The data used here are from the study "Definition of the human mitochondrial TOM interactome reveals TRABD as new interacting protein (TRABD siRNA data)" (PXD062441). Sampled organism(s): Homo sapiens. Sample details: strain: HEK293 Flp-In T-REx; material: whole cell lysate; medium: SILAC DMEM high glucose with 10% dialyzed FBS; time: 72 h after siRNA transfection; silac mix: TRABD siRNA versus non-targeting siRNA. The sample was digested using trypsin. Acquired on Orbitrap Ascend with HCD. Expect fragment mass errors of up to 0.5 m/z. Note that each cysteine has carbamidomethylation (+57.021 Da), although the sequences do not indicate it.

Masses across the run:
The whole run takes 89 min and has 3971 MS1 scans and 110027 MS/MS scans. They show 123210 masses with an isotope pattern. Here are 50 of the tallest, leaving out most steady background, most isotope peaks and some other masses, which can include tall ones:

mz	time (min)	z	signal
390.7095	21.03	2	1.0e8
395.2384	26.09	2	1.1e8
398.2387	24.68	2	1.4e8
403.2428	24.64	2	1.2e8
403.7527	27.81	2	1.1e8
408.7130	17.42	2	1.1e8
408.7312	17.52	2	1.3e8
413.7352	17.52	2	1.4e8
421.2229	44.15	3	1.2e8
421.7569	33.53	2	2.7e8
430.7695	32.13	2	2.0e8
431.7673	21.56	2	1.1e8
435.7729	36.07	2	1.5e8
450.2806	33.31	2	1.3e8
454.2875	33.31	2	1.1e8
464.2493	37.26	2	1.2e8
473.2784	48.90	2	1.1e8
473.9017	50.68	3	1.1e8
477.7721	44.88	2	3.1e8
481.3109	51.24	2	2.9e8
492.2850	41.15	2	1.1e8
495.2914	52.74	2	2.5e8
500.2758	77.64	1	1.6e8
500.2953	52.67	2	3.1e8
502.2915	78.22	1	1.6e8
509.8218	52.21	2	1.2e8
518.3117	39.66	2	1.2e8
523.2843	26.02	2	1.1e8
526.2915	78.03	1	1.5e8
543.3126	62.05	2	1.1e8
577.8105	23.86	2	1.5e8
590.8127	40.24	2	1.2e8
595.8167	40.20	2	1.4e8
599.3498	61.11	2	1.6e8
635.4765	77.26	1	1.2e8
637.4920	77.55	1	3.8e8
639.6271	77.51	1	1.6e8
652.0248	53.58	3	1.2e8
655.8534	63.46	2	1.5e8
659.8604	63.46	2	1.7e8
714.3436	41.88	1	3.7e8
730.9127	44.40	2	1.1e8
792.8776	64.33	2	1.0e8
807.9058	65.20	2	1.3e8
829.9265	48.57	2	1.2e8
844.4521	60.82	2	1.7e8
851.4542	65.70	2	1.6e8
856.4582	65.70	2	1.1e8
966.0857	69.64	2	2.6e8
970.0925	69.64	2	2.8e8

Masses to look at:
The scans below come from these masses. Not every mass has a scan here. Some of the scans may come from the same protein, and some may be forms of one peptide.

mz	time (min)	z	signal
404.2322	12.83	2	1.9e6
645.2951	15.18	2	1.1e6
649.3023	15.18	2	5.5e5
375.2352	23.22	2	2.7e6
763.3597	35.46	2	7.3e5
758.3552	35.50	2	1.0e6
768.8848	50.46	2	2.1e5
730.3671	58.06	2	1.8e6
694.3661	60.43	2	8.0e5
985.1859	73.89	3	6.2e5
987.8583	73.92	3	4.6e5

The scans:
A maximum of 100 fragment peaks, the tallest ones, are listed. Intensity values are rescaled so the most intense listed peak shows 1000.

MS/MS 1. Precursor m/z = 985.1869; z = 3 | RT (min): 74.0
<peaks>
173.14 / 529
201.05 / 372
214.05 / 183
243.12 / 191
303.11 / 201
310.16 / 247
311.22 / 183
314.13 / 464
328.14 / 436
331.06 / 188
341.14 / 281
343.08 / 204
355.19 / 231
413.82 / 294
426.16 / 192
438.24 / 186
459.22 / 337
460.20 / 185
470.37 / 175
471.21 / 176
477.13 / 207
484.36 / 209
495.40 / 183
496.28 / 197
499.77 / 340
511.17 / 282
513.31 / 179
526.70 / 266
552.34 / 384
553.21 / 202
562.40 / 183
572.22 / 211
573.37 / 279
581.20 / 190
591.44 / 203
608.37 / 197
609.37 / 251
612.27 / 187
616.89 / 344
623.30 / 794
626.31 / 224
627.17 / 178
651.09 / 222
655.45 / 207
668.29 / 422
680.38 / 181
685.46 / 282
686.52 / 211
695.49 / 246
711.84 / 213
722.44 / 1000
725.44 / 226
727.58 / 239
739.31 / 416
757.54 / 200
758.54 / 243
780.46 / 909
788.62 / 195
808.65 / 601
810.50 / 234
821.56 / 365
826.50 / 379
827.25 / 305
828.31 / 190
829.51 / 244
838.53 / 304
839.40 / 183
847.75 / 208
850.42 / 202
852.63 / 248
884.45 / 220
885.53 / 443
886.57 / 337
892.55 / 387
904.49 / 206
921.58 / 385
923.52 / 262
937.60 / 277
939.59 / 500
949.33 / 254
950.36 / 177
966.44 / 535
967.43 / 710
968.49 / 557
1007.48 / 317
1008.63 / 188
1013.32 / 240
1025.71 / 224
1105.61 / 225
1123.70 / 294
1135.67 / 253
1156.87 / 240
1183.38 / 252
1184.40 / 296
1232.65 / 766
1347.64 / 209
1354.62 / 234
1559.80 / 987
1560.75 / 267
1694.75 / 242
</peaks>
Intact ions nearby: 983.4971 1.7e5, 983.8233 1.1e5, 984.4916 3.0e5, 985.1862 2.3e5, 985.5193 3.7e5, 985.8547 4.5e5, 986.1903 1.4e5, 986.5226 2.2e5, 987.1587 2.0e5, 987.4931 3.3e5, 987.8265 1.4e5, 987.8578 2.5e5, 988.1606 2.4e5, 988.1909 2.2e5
Fragment annotation: 310.16: y2 +YK | 438.24: y3 +Q | 552.34: y4 +N | 623.30: y5 +A | 722.44: y6 +V | 821.56: y7 +V | 892.55: y8 +A | 1007.48: y9 +D | 1135.67: y10 +Q | 1232.65: y11 +P | 616.89: y11++ | 1347.64: y12 +D | 1559.80: y14 +PD | 780.46: y14++ | 201.05: b2 +TV | 826.50: b8 | 939.59: b9 +L | 1123.70: b11 +LA | 496.28: b5-H2O | 609.37: b6-H2O | 921.58: b9-H2O | 852.63: b17-H2O++ | 173.14: a2 | 1008.63: y9 isotope | 1560.75: y14 isotope
Leading candidate: TVLLSLQALLAAAEPDDPQDAVVANQYK, 99%
From: Ubiquitin-conjugating enzyme E2 K (UBE2K, P61086)

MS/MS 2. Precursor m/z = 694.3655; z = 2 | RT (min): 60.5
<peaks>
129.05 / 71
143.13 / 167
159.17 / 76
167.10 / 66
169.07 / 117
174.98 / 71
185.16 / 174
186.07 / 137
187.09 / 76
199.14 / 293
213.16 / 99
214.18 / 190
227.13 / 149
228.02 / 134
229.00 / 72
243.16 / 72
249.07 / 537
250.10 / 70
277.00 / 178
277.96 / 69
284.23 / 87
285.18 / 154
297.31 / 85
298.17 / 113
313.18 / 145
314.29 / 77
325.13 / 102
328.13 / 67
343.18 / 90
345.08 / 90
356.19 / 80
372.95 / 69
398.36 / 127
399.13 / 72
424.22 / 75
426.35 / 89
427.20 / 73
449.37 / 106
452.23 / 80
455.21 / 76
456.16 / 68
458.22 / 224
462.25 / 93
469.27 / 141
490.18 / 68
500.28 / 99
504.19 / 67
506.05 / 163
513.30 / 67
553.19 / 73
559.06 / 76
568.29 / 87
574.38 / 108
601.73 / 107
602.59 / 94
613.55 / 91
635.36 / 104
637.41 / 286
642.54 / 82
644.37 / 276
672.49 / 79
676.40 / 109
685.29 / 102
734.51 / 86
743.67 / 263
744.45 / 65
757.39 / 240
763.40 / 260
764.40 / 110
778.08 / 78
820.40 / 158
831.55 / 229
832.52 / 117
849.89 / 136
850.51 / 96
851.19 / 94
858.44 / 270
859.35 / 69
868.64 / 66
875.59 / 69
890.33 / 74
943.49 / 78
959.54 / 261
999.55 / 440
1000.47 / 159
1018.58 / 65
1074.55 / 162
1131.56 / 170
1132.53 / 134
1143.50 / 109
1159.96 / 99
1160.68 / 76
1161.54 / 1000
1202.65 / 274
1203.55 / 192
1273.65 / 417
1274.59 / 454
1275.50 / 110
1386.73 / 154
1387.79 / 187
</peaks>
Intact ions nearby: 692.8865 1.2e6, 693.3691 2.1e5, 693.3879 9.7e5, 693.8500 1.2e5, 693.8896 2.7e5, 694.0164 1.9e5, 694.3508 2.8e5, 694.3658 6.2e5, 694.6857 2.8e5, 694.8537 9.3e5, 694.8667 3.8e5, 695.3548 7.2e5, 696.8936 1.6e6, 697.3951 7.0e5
Fragment annotation: 185.16: y1 +R[Label:13C(6)15N(4)] | 345.08: y2 +C | 458.22: y3 +L | 644.37: y4 +W | 757.39: y5 +L | 858.44: y6 +T | 959.54: y7 +T | 1074.55: y8 +D | 1161.54: y9 +S | 1274.59: y10 +L | 227.13: b2 +IL | 167.10: y1-H2O | 328.13: y2-NH3 | 1143.50: y9-H2O | 199.14: a2 | 685.29: parent-H2O++ | 159.17: immonium W | 859.35: y6 isotope | 1275.50: y10 isotope
Leading candidate: ILSDTTLWLCR[Label:13C(6)15N(4)], 99%
From: Pyridoxal-dependent decarboxylase domain-containing protein 1 (PDXDC1, Q6P996) (or a close relative)

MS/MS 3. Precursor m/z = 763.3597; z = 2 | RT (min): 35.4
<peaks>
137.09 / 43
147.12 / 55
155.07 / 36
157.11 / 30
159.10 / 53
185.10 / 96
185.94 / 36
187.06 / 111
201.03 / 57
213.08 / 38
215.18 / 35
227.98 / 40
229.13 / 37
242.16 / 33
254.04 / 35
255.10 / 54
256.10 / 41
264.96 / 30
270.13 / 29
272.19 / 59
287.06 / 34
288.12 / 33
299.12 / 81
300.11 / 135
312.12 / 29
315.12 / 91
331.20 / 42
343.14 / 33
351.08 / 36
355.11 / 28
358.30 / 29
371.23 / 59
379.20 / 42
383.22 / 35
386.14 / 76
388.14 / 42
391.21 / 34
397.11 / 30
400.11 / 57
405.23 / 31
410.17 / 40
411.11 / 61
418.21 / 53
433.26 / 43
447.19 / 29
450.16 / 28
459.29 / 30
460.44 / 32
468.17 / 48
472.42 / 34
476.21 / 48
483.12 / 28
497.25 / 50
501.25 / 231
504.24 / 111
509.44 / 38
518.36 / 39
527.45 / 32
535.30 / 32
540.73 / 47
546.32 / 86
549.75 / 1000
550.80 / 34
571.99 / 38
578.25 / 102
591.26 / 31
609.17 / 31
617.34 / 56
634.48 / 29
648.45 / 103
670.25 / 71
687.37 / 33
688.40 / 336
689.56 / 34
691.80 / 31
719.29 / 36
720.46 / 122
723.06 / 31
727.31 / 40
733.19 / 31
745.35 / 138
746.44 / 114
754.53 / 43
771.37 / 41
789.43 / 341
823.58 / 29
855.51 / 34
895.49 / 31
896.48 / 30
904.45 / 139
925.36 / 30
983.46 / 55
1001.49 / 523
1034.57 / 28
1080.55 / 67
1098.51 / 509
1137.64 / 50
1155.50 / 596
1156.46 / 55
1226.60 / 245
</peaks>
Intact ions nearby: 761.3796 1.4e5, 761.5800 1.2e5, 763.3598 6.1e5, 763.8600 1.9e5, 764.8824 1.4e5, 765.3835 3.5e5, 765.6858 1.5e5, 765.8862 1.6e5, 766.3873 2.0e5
Fragment annotation: 185.10: y1 +R[Label:13C(6)15N(4)] | 242.16: y2 +G | 299.12: y3 +G | 591.26: y5 +YE | 688.40: y6 +P | 789.43: y7 +T | 904.45: y8 +D | 1001.49: y9 +P | 501.25: y9++ | 1098.51: y10 +P | 549.75: y10++ | 1155.50: y11 +G | 578.25: y11++ | 1226.60: y12 +A | 187.06: b2 +GE | 300.11: b3 +I | 371.23: b4 +A | 771.37: y7-H2O | 983.46: y9-H2O | 719.29: b8-H2O | 159.10: a2 | 272.19: a3 | 343.14: a4 | 497.25: a6 | 689.56: y6 isotope | 1156.46: y11 isotope
Leading candidate: GEIAGPPDTPYEGGR[Label:13C(6)15N(4)], 99%
From: Ubiquitin-conjugating enzyme E2 K (UBE2K, P61086)

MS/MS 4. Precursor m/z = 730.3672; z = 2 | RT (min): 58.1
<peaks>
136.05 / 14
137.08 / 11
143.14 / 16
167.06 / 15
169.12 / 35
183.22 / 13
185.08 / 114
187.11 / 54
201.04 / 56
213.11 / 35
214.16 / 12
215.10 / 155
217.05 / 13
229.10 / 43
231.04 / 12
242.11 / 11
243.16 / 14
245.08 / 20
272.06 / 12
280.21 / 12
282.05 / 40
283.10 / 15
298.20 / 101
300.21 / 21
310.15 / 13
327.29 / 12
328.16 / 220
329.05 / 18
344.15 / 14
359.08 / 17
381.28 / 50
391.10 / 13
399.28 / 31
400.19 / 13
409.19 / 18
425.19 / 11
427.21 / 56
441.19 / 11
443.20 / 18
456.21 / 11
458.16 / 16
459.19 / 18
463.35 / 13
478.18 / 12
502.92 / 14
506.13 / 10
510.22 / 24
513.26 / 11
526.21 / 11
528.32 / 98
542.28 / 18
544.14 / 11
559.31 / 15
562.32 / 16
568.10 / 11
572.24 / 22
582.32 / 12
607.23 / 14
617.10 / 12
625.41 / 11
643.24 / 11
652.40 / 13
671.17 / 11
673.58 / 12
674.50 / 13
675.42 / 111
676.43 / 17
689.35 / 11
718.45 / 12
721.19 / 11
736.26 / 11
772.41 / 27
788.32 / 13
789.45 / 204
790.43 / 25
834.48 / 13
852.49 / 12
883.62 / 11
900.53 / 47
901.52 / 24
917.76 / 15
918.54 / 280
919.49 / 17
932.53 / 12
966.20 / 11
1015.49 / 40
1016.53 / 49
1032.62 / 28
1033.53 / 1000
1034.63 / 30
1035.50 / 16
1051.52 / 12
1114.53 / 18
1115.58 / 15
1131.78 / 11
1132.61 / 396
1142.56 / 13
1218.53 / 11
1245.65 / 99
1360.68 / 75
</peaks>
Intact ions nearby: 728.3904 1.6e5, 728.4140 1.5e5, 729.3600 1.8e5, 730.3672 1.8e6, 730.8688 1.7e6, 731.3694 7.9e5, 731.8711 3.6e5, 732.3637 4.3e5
Fragment annotation: 185.08: y1 +R[Label:13C(6)15N(4)] | 298.20: y2 +L | 528.32: y4 +TE | 675.42: y5 +F | 789.45: y6 +N | 918.54: y7 +E | 1033.53: y8 +D | 1132.61: y9 +V | 1245.65: y10 +L | 1360.68: y11 +D | 215.10: b2 +VD | 328.16: b3 +L | 510.22: y4-H2O | 772.41: y6-NH3 | 900.53: y7-H2O | 187.11: a2 | 300.21: a3 | 399.28: a4 | 676.43: y5 isotope | 790.43: y6 isotope | 919.49: y7 isotope | 1034.63: y8 isotope
Leading candidate: VDLVDENFTELR[Label:13C(6)15N(4)], 99%
From: Ubiquitin-conjugating enzyme E2 K (UBE2K, P61086)

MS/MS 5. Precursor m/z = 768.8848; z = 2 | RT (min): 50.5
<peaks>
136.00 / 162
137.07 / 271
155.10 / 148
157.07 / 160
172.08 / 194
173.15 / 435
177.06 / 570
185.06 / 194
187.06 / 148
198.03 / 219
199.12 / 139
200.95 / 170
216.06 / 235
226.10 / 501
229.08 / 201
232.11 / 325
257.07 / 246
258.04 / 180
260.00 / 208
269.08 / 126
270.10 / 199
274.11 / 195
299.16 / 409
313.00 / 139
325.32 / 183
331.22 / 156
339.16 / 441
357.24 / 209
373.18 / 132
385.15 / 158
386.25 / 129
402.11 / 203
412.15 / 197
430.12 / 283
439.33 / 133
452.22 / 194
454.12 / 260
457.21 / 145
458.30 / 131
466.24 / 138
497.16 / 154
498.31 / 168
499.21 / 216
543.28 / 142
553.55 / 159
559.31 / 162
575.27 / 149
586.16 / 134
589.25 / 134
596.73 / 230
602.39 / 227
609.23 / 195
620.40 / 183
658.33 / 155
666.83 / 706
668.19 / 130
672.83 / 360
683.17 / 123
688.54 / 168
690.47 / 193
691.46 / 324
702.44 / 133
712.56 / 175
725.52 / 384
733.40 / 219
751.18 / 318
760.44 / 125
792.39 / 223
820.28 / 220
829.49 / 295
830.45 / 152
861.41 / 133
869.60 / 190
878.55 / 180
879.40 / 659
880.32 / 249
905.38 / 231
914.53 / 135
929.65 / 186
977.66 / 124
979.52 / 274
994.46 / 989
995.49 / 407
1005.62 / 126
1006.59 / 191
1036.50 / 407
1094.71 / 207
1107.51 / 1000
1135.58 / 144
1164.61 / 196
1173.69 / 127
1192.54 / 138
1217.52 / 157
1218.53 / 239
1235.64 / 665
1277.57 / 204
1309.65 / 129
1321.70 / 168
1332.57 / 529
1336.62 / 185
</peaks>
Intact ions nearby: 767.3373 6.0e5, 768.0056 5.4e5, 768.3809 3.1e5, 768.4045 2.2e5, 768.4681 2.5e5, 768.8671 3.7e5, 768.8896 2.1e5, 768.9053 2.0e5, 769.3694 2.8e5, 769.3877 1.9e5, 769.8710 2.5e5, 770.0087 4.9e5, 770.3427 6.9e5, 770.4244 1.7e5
Fragment annotation: none
Leading candidate: unassigned

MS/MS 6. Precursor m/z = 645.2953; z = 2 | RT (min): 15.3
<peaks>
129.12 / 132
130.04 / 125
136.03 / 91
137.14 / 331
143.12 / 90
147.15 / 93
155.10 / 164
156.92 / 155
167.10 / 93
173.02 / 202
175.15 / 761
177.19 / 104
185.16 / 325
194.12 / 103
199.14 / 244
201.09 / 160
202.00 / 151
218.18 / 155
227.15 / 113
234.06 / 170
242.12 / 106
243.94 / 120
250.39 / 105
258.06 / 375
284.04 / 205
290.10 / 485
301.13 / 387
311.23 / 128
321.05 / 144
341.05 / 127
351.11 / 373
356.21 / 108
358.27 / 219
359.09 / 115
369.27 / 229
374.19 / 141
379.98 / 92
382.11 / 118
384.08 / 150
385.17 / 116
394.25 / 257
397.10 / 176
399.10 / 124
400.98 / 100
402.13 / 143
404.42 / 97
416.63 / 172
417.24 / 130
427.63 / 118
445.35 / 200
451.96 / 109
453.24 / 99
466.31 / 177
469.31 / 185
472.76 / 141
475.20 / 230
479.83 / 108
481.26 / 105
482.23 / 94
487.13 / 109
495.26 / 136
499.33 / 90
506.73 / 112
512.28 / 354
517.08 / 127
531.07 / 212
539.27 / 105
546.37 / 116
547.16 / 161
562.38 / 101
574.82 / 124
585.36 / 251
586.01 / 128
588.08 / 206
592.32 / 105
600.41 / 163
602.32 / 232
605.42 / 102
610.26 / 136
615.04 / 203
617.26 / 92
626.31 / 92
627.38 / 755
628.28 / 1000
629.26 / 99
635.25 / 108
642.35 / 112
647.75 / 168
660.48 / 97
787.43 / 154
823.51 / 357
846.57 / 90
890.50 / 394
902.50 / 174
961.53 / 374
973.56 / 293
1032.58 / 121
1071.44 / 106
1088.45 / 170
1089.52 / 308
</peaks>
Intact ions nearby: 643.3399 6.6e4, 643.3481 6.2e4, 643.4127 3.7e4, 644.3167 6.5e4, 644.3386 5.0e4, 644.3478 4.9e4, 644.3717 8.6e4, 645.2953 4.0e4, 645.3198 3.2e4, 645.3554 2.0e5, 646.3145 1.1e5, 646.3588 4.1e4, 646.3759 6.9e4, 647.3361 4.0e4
Fragment annotation: 147.15: y1 +K | 402.13: y4 +GTP | 660.48: y6 +EE | 890.50: y8 +TE | 961.53: y9 +A | 1032.58: y10 +A | 1089.52: y11 +G | 201.09: b2 +AE | 258.06: b3 +G | 129.12: y1-H2O | 311.23: b4-H2O | 382.11: b5-H2O | 173.02: a2 | 301.13: a4
Leading candidate: AEGAATEEEGTPK, 98%
From: Brain acid soluble protein 1 (BASP1, P80723)

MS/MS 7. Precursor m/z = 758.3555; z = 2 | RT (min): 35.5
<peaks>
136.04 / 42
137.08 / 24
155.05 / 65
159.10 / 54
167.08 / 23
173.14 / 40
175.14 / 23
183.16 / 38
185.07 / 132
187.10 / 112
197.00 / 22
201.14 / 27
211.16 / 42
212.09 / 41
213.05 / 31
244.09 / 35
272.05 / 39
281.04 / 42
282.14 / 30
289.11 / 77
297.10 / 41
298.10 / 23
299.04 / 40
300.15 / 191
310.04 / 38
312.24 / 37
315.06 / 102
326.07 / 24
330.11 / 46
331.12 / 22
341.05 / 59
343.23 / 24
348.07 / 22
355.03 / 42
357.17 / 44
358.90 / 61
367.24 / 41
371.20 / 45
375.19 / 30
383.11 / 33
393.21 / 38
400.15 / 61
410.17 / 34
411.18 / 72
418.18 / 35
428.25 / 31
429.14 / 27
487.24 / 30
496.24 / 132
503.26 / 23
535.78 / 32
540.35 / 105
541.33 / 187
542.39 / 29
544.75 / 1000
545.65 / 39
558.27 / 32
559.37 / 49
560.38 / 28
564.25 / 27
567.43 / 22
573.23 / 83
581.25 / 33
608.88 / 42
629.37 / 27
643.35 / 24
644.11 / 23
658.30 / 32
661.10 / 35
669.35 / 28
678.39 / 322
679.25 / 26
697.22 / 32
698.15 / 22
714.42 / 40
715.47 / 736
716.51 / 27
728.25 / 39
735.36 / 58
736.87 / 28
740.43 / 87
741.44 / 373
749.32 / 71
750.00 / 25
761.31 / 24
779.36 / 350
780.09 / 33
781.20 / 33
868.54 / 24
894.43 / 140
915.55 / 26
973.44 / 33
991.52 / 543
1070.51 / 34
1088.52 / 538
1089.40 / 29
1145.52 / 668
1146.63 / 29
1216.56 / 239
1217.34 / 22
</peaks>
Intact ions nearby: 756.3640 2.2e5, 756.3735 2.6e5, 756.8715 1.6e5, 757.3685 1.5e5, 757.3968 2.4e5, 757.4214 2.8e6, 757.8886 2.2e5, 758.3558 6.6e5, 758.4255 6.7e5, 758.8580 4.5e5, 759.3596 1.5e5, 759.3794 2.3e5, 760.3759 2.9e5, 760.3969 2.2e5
Against scan 3, this peptide measures about 10.01 Da lighter. Recurring here: scan 3's b2, b3 and b4. Shifted by that mass: that scan's y1 to 175.14, y3 to 289.11, y5 to 581.25, y6 to 678.39, y7 to 779.36.
Fragment annotation: 175.14: y1 +R | 289.11: y3 +GG | 418.18: y4 +E | 581.25: y5 +Y | 678.39: y6 +P | 779.36: y7 +T | 894.43: y8 +D | 991.52: y9 +P | 496.24: y9++ | 1088.52: y10 +P | 544.75: y10++ | 1145.52: y11 +G | 573.23: y11++ | 1216.56: y12 +A | 187.10: b2 +GE | 300.15: b3 +I | 371.20: b4 +A | 428.25: b5 +G | 973.44: y9-H2O | 410.17: b5-H2O | 159.10: a2 | 343.23: a4 | 136.04: immonium Y | 679.25: y6 isotope | 1089.40: y10 isotope | 1146.63: y11 isotope
Leading candidate: GEIAGPPDTPYEGGR, 99%
From: Ubiquitin-conjugating enzyme E2 K (UBE2K, P61086)

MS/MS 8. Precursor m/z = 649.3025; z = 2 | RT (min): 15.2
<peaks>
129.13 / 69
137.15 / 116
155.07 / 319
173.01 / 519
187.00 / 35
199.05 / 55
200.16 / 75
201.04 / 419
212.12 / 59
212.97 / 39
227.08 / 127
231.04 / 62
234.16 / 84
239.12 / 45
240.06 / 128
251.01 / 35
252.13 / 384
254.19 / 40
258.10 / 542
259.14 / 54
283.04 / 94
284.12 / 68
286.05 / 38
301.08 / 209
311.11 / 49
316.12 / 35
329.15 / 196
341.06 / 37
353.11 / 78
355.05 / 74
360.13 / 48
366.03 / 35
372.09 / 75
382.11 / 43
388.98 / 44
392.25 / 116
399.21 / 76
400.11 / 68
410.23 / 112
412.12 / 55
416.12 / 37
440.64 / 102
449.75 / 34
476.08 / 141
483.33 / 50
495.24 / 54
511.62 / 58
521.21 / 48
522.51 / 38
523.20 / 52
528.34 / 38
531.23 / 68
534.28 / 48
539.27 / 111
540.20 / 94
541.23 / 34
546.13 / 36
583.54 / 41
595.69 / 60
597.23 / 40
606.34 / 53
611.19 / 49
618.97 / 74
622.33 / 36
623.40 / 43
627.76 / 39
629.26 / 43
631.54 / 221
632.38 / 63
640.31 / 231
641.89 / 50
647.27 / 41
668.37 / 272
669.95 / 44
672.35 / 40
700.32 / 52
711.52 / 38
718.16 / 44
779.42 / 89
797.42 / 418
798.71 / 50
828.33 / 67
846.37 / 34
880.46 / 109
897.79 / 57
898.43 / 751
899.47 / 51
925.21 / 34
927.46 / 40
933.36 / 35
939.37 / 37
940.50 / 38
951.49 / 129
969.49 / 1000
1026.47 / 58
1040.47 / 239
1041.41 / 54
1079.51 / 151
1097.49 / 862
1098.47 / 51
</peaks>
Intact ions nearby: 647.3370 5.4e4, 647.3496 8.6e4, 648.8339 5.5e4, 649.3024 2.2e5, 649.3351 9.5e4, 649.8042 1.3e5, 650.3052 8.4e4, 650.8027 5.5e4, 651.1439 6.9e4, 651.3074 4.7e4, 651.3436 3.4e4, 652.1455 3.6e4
Against scan 6, the neutral mass is about 8.01 Da heavier. The peaks in common include that scan's b2 and b3. Shifted by that mass: scan 6's y1 to 155.07, y4 to 410.23, y6 to 668.37, y8 to 898.43, y9 to 969.49.
Fragment annotation: 155.07: y1 +K[Label:13C(6)15N(2)] | 252.13: y2 +P | 353.11: y3 +T | 410.23: y4 +G | 539.27: y5 +E | 668.37: y6 +E | 797.42: y7 +E | 898.43: y8 +T | 969.49: y9 +A | 1040.47: y10 +A | 1097.49: y11 +G | 201.04: b2 +AE | 258.10: b3 +G | 329.15: b4 +A | 137.15: y1-H2O | 234.16: y2-H2O | 392.25: y4-H2O | 779.42: y7-H2O | 880.46: y8-H2O | 951.49: y9-H2O | 1079.51: y11-H2O | 240.06: b3-H2O | 311.11: b4-H2O | 382.11: b5-H2O | 173.01: a2 | 301.08: a4 | 372.09: a5 | 640.31: parent-H2O++ | 899.47: y8 isotope | 1041.41: y10 isotope | 1098.47: y11 isotope
Leading candidate: AEGAATEEEGTPK[Label:13C(6)15N(2)], 99%
From: Brain acid soluble protein 1 (BASP1, P80723)

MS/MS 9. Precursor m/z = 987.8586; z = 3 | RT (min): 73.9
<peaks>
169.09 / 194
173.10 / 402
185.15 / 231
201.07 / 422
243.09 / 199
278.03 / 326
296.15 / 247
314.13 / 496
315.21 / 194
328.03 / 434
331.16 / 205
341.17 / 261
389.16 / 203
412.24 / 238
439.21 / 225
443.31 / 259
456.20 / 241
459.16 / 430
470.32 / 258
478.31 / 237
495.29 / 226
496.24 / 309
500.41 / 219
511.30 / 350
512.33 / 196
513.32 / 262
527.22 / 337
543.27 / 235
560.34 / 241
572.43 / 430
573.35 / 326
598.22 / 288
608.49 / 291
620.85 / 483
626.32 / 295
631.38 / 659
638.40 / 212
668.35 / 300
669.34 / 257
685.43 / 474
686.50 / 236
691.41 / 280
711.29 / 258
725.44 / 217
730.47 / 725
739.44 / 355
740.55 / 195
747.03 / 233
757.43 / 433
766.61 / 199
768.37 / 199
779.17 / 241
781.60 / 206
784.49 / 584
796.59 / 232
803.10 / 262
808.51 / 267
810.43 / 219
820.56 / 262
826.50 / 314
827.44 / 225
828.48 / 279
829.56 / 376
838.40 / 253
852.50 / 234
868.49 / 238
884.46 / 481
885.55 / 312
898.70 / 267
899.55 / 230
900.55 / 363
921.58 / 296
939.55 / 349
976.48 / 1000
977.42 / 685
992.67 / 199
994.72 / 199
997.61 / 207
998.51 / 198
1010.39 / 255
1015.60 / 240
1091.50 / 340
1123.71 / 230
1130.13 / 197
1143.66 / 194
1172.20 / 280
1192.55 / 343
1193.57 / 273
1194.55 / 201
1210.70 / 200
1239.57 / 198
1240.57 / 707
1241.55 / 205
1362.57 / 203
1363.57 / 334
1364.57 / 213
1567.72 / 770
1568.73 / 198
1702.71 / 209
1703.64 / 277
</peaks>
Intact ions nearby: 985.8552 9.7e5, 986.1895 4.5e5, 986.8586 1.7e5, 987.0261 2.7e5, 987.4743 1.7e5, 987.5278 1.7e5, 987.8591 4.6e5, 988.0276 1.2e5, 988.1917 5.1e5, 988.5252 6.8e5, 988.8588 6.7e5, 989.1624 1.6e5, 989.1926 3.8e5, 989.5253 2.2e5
Compared with scan 1, this peptide measures about 8.02 Da heavier. The peaks in common include scan 1's b2, b8, b9 and b11. Shifted by that mass: scan 1's y4 to 560.34, y5 to 631.38, y6 to 730.47, y7 to 829.56, y8 to 900.55.
Fragment annotation: 560.34: y4 | 631.38: y5 +A | 730.47: y6 +V | 829.56: y7 +V | 900.55: y8 +A | 1015.60: y9 +D | 1143.66: y10 +Q | 572.43: y10++ | 1240.57: y11 +P | 620.85: y11++ | 1567.72: y14 +PDD | 784.49: y14++ | 884.46: y16++ +AE | 201.07: b2 +TV | 314.13: b3 +L | 826.50: b8 | 939.55: b9 +L | 1123.71: b11 +LA | 543.27: y4-NH3 | 296.15: b3-H2O | 496.24: b5-H2O | 808.51: b8-H2O | 921.58: b9-H2O | 852.50: b17-H2O++ | 1192.55: b24-H2O++ | 173.10: a2 | 1241.55: y11 isotope | 1568.73: y14 isotope
Leading candidate: TVLLSLQALLAAAEPDDPQDAVVANQYK[Label:13C(6)15N(2)], 99%
From: Ubiquitin-conjugating enzyme E2 K (UBE2K, P61086)

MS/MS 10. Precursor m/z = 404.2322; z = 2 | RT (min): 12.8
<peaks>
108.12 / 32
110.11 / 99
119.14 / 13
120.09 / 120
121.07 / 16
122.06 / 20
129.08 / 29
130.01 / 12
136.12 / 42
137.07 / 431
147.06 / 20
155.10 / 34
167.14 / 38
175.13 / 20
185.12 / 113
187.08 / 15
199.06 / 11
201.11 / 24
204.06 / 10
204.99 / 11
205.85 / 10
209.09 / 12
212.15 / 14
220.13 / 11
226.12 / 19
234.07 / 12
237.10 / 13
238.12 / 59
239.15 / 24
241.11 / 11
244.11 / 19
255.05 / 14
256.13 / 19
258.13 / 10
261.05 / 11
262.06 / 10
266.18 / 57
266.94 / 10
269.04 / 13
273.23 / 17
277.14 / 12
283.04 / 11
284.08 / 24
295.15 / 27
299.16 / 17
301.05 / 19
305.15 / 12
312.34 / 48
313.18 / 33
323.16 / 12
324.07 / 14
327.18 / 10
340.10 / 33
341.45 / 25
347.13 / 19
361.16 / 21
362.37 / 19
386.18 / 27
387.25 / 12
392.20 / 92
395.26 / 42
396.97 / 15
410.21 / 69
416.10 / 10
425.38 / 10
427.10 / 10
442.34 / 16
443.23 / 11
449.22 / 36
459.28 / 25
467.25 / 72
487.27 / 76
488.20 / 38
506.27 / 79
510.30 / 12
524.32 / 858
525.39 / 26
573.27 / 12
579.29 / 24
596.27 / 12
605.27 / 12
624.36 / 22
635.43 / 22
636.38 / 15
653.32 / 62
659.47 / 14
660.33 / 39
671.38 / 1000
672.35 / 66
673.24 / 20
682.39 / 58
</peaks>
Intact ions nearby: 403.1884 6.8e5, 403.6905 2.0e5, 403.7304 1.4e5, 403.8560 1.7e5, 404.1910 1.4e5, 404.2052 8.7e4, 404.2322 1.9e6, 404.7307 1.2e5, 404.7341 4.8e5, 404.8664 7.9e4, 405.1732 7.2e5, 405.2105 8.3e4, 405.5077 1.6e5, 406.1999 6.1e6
Fragment annotation: 185.12: y1 +R[Label:13C(6)15N(4)] | 410.21: y4 +PGA | 524.32: y6 +GG | 671.38: y7 +F | 284.08: b2 +K[Label:13C(6)15N(2)]F | 167.14: y1-H2O | 238.12: y2-H2O | 295.15: y3-H2O | 392.20: y4-H2O | 449.22: y5-H2O | 506.27: y6-H2O | 653.32: y7-H2O | 266.18: b2-H2O | 120.09: immonium F | 525.39: y6 isotope | 672.35: y7 isotope
Leading candidate: K[Label:13C(6)15N(2)]FGGPGAR[Label:13C(6)15N(4)], 99%
From: Small ribosomal subunit protein uS9 (RPS16, P62249)

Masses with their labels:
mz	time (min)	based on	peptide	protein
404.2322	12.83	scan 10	K[Label:13C(6)15N(2)]FGGPGAR[Label:13C(6)15N(4)]	RPS16
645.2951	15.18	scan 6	AEGAATEEEGTPK	BASP1
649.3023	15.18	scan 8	AEGAATEEEGTPK[Label:13C(6)15N(2)]	BASP1
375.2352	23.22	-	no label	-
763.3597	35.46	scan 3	GEIAGPPDTPYEGGR[Label:13C(6)15N(4)]	UBE2K
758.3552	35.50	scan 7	GEIAGPPDTPYEGGR	UBE2K
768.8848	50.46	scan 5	no label	-
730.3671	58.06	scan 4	VDLVDENFTELR[Label:13C(6)15N(4)]	UBE2K
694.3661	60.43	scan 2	ILSDTTLWLCR[Label:13C(6)15N(4)]	PDXDC1 (or a close relative)
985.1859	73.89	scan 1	TVLLSLQALLAAAEPDDPQDAVVANQYK	UBE2K
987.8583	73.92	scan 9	TVLLSLQALLAAAEPDDPQDAVVANQYK[Label:13C(6)15N(2)]	UBE2K

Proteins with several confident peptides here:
- Scans 1, 3, 4, 7 and 9: 3 peptides of Ubiquitin-conjugating enzyme E2 K (UBE2K, P61086). These scans cover residues 29-55 and 108-135 of its 200 residues.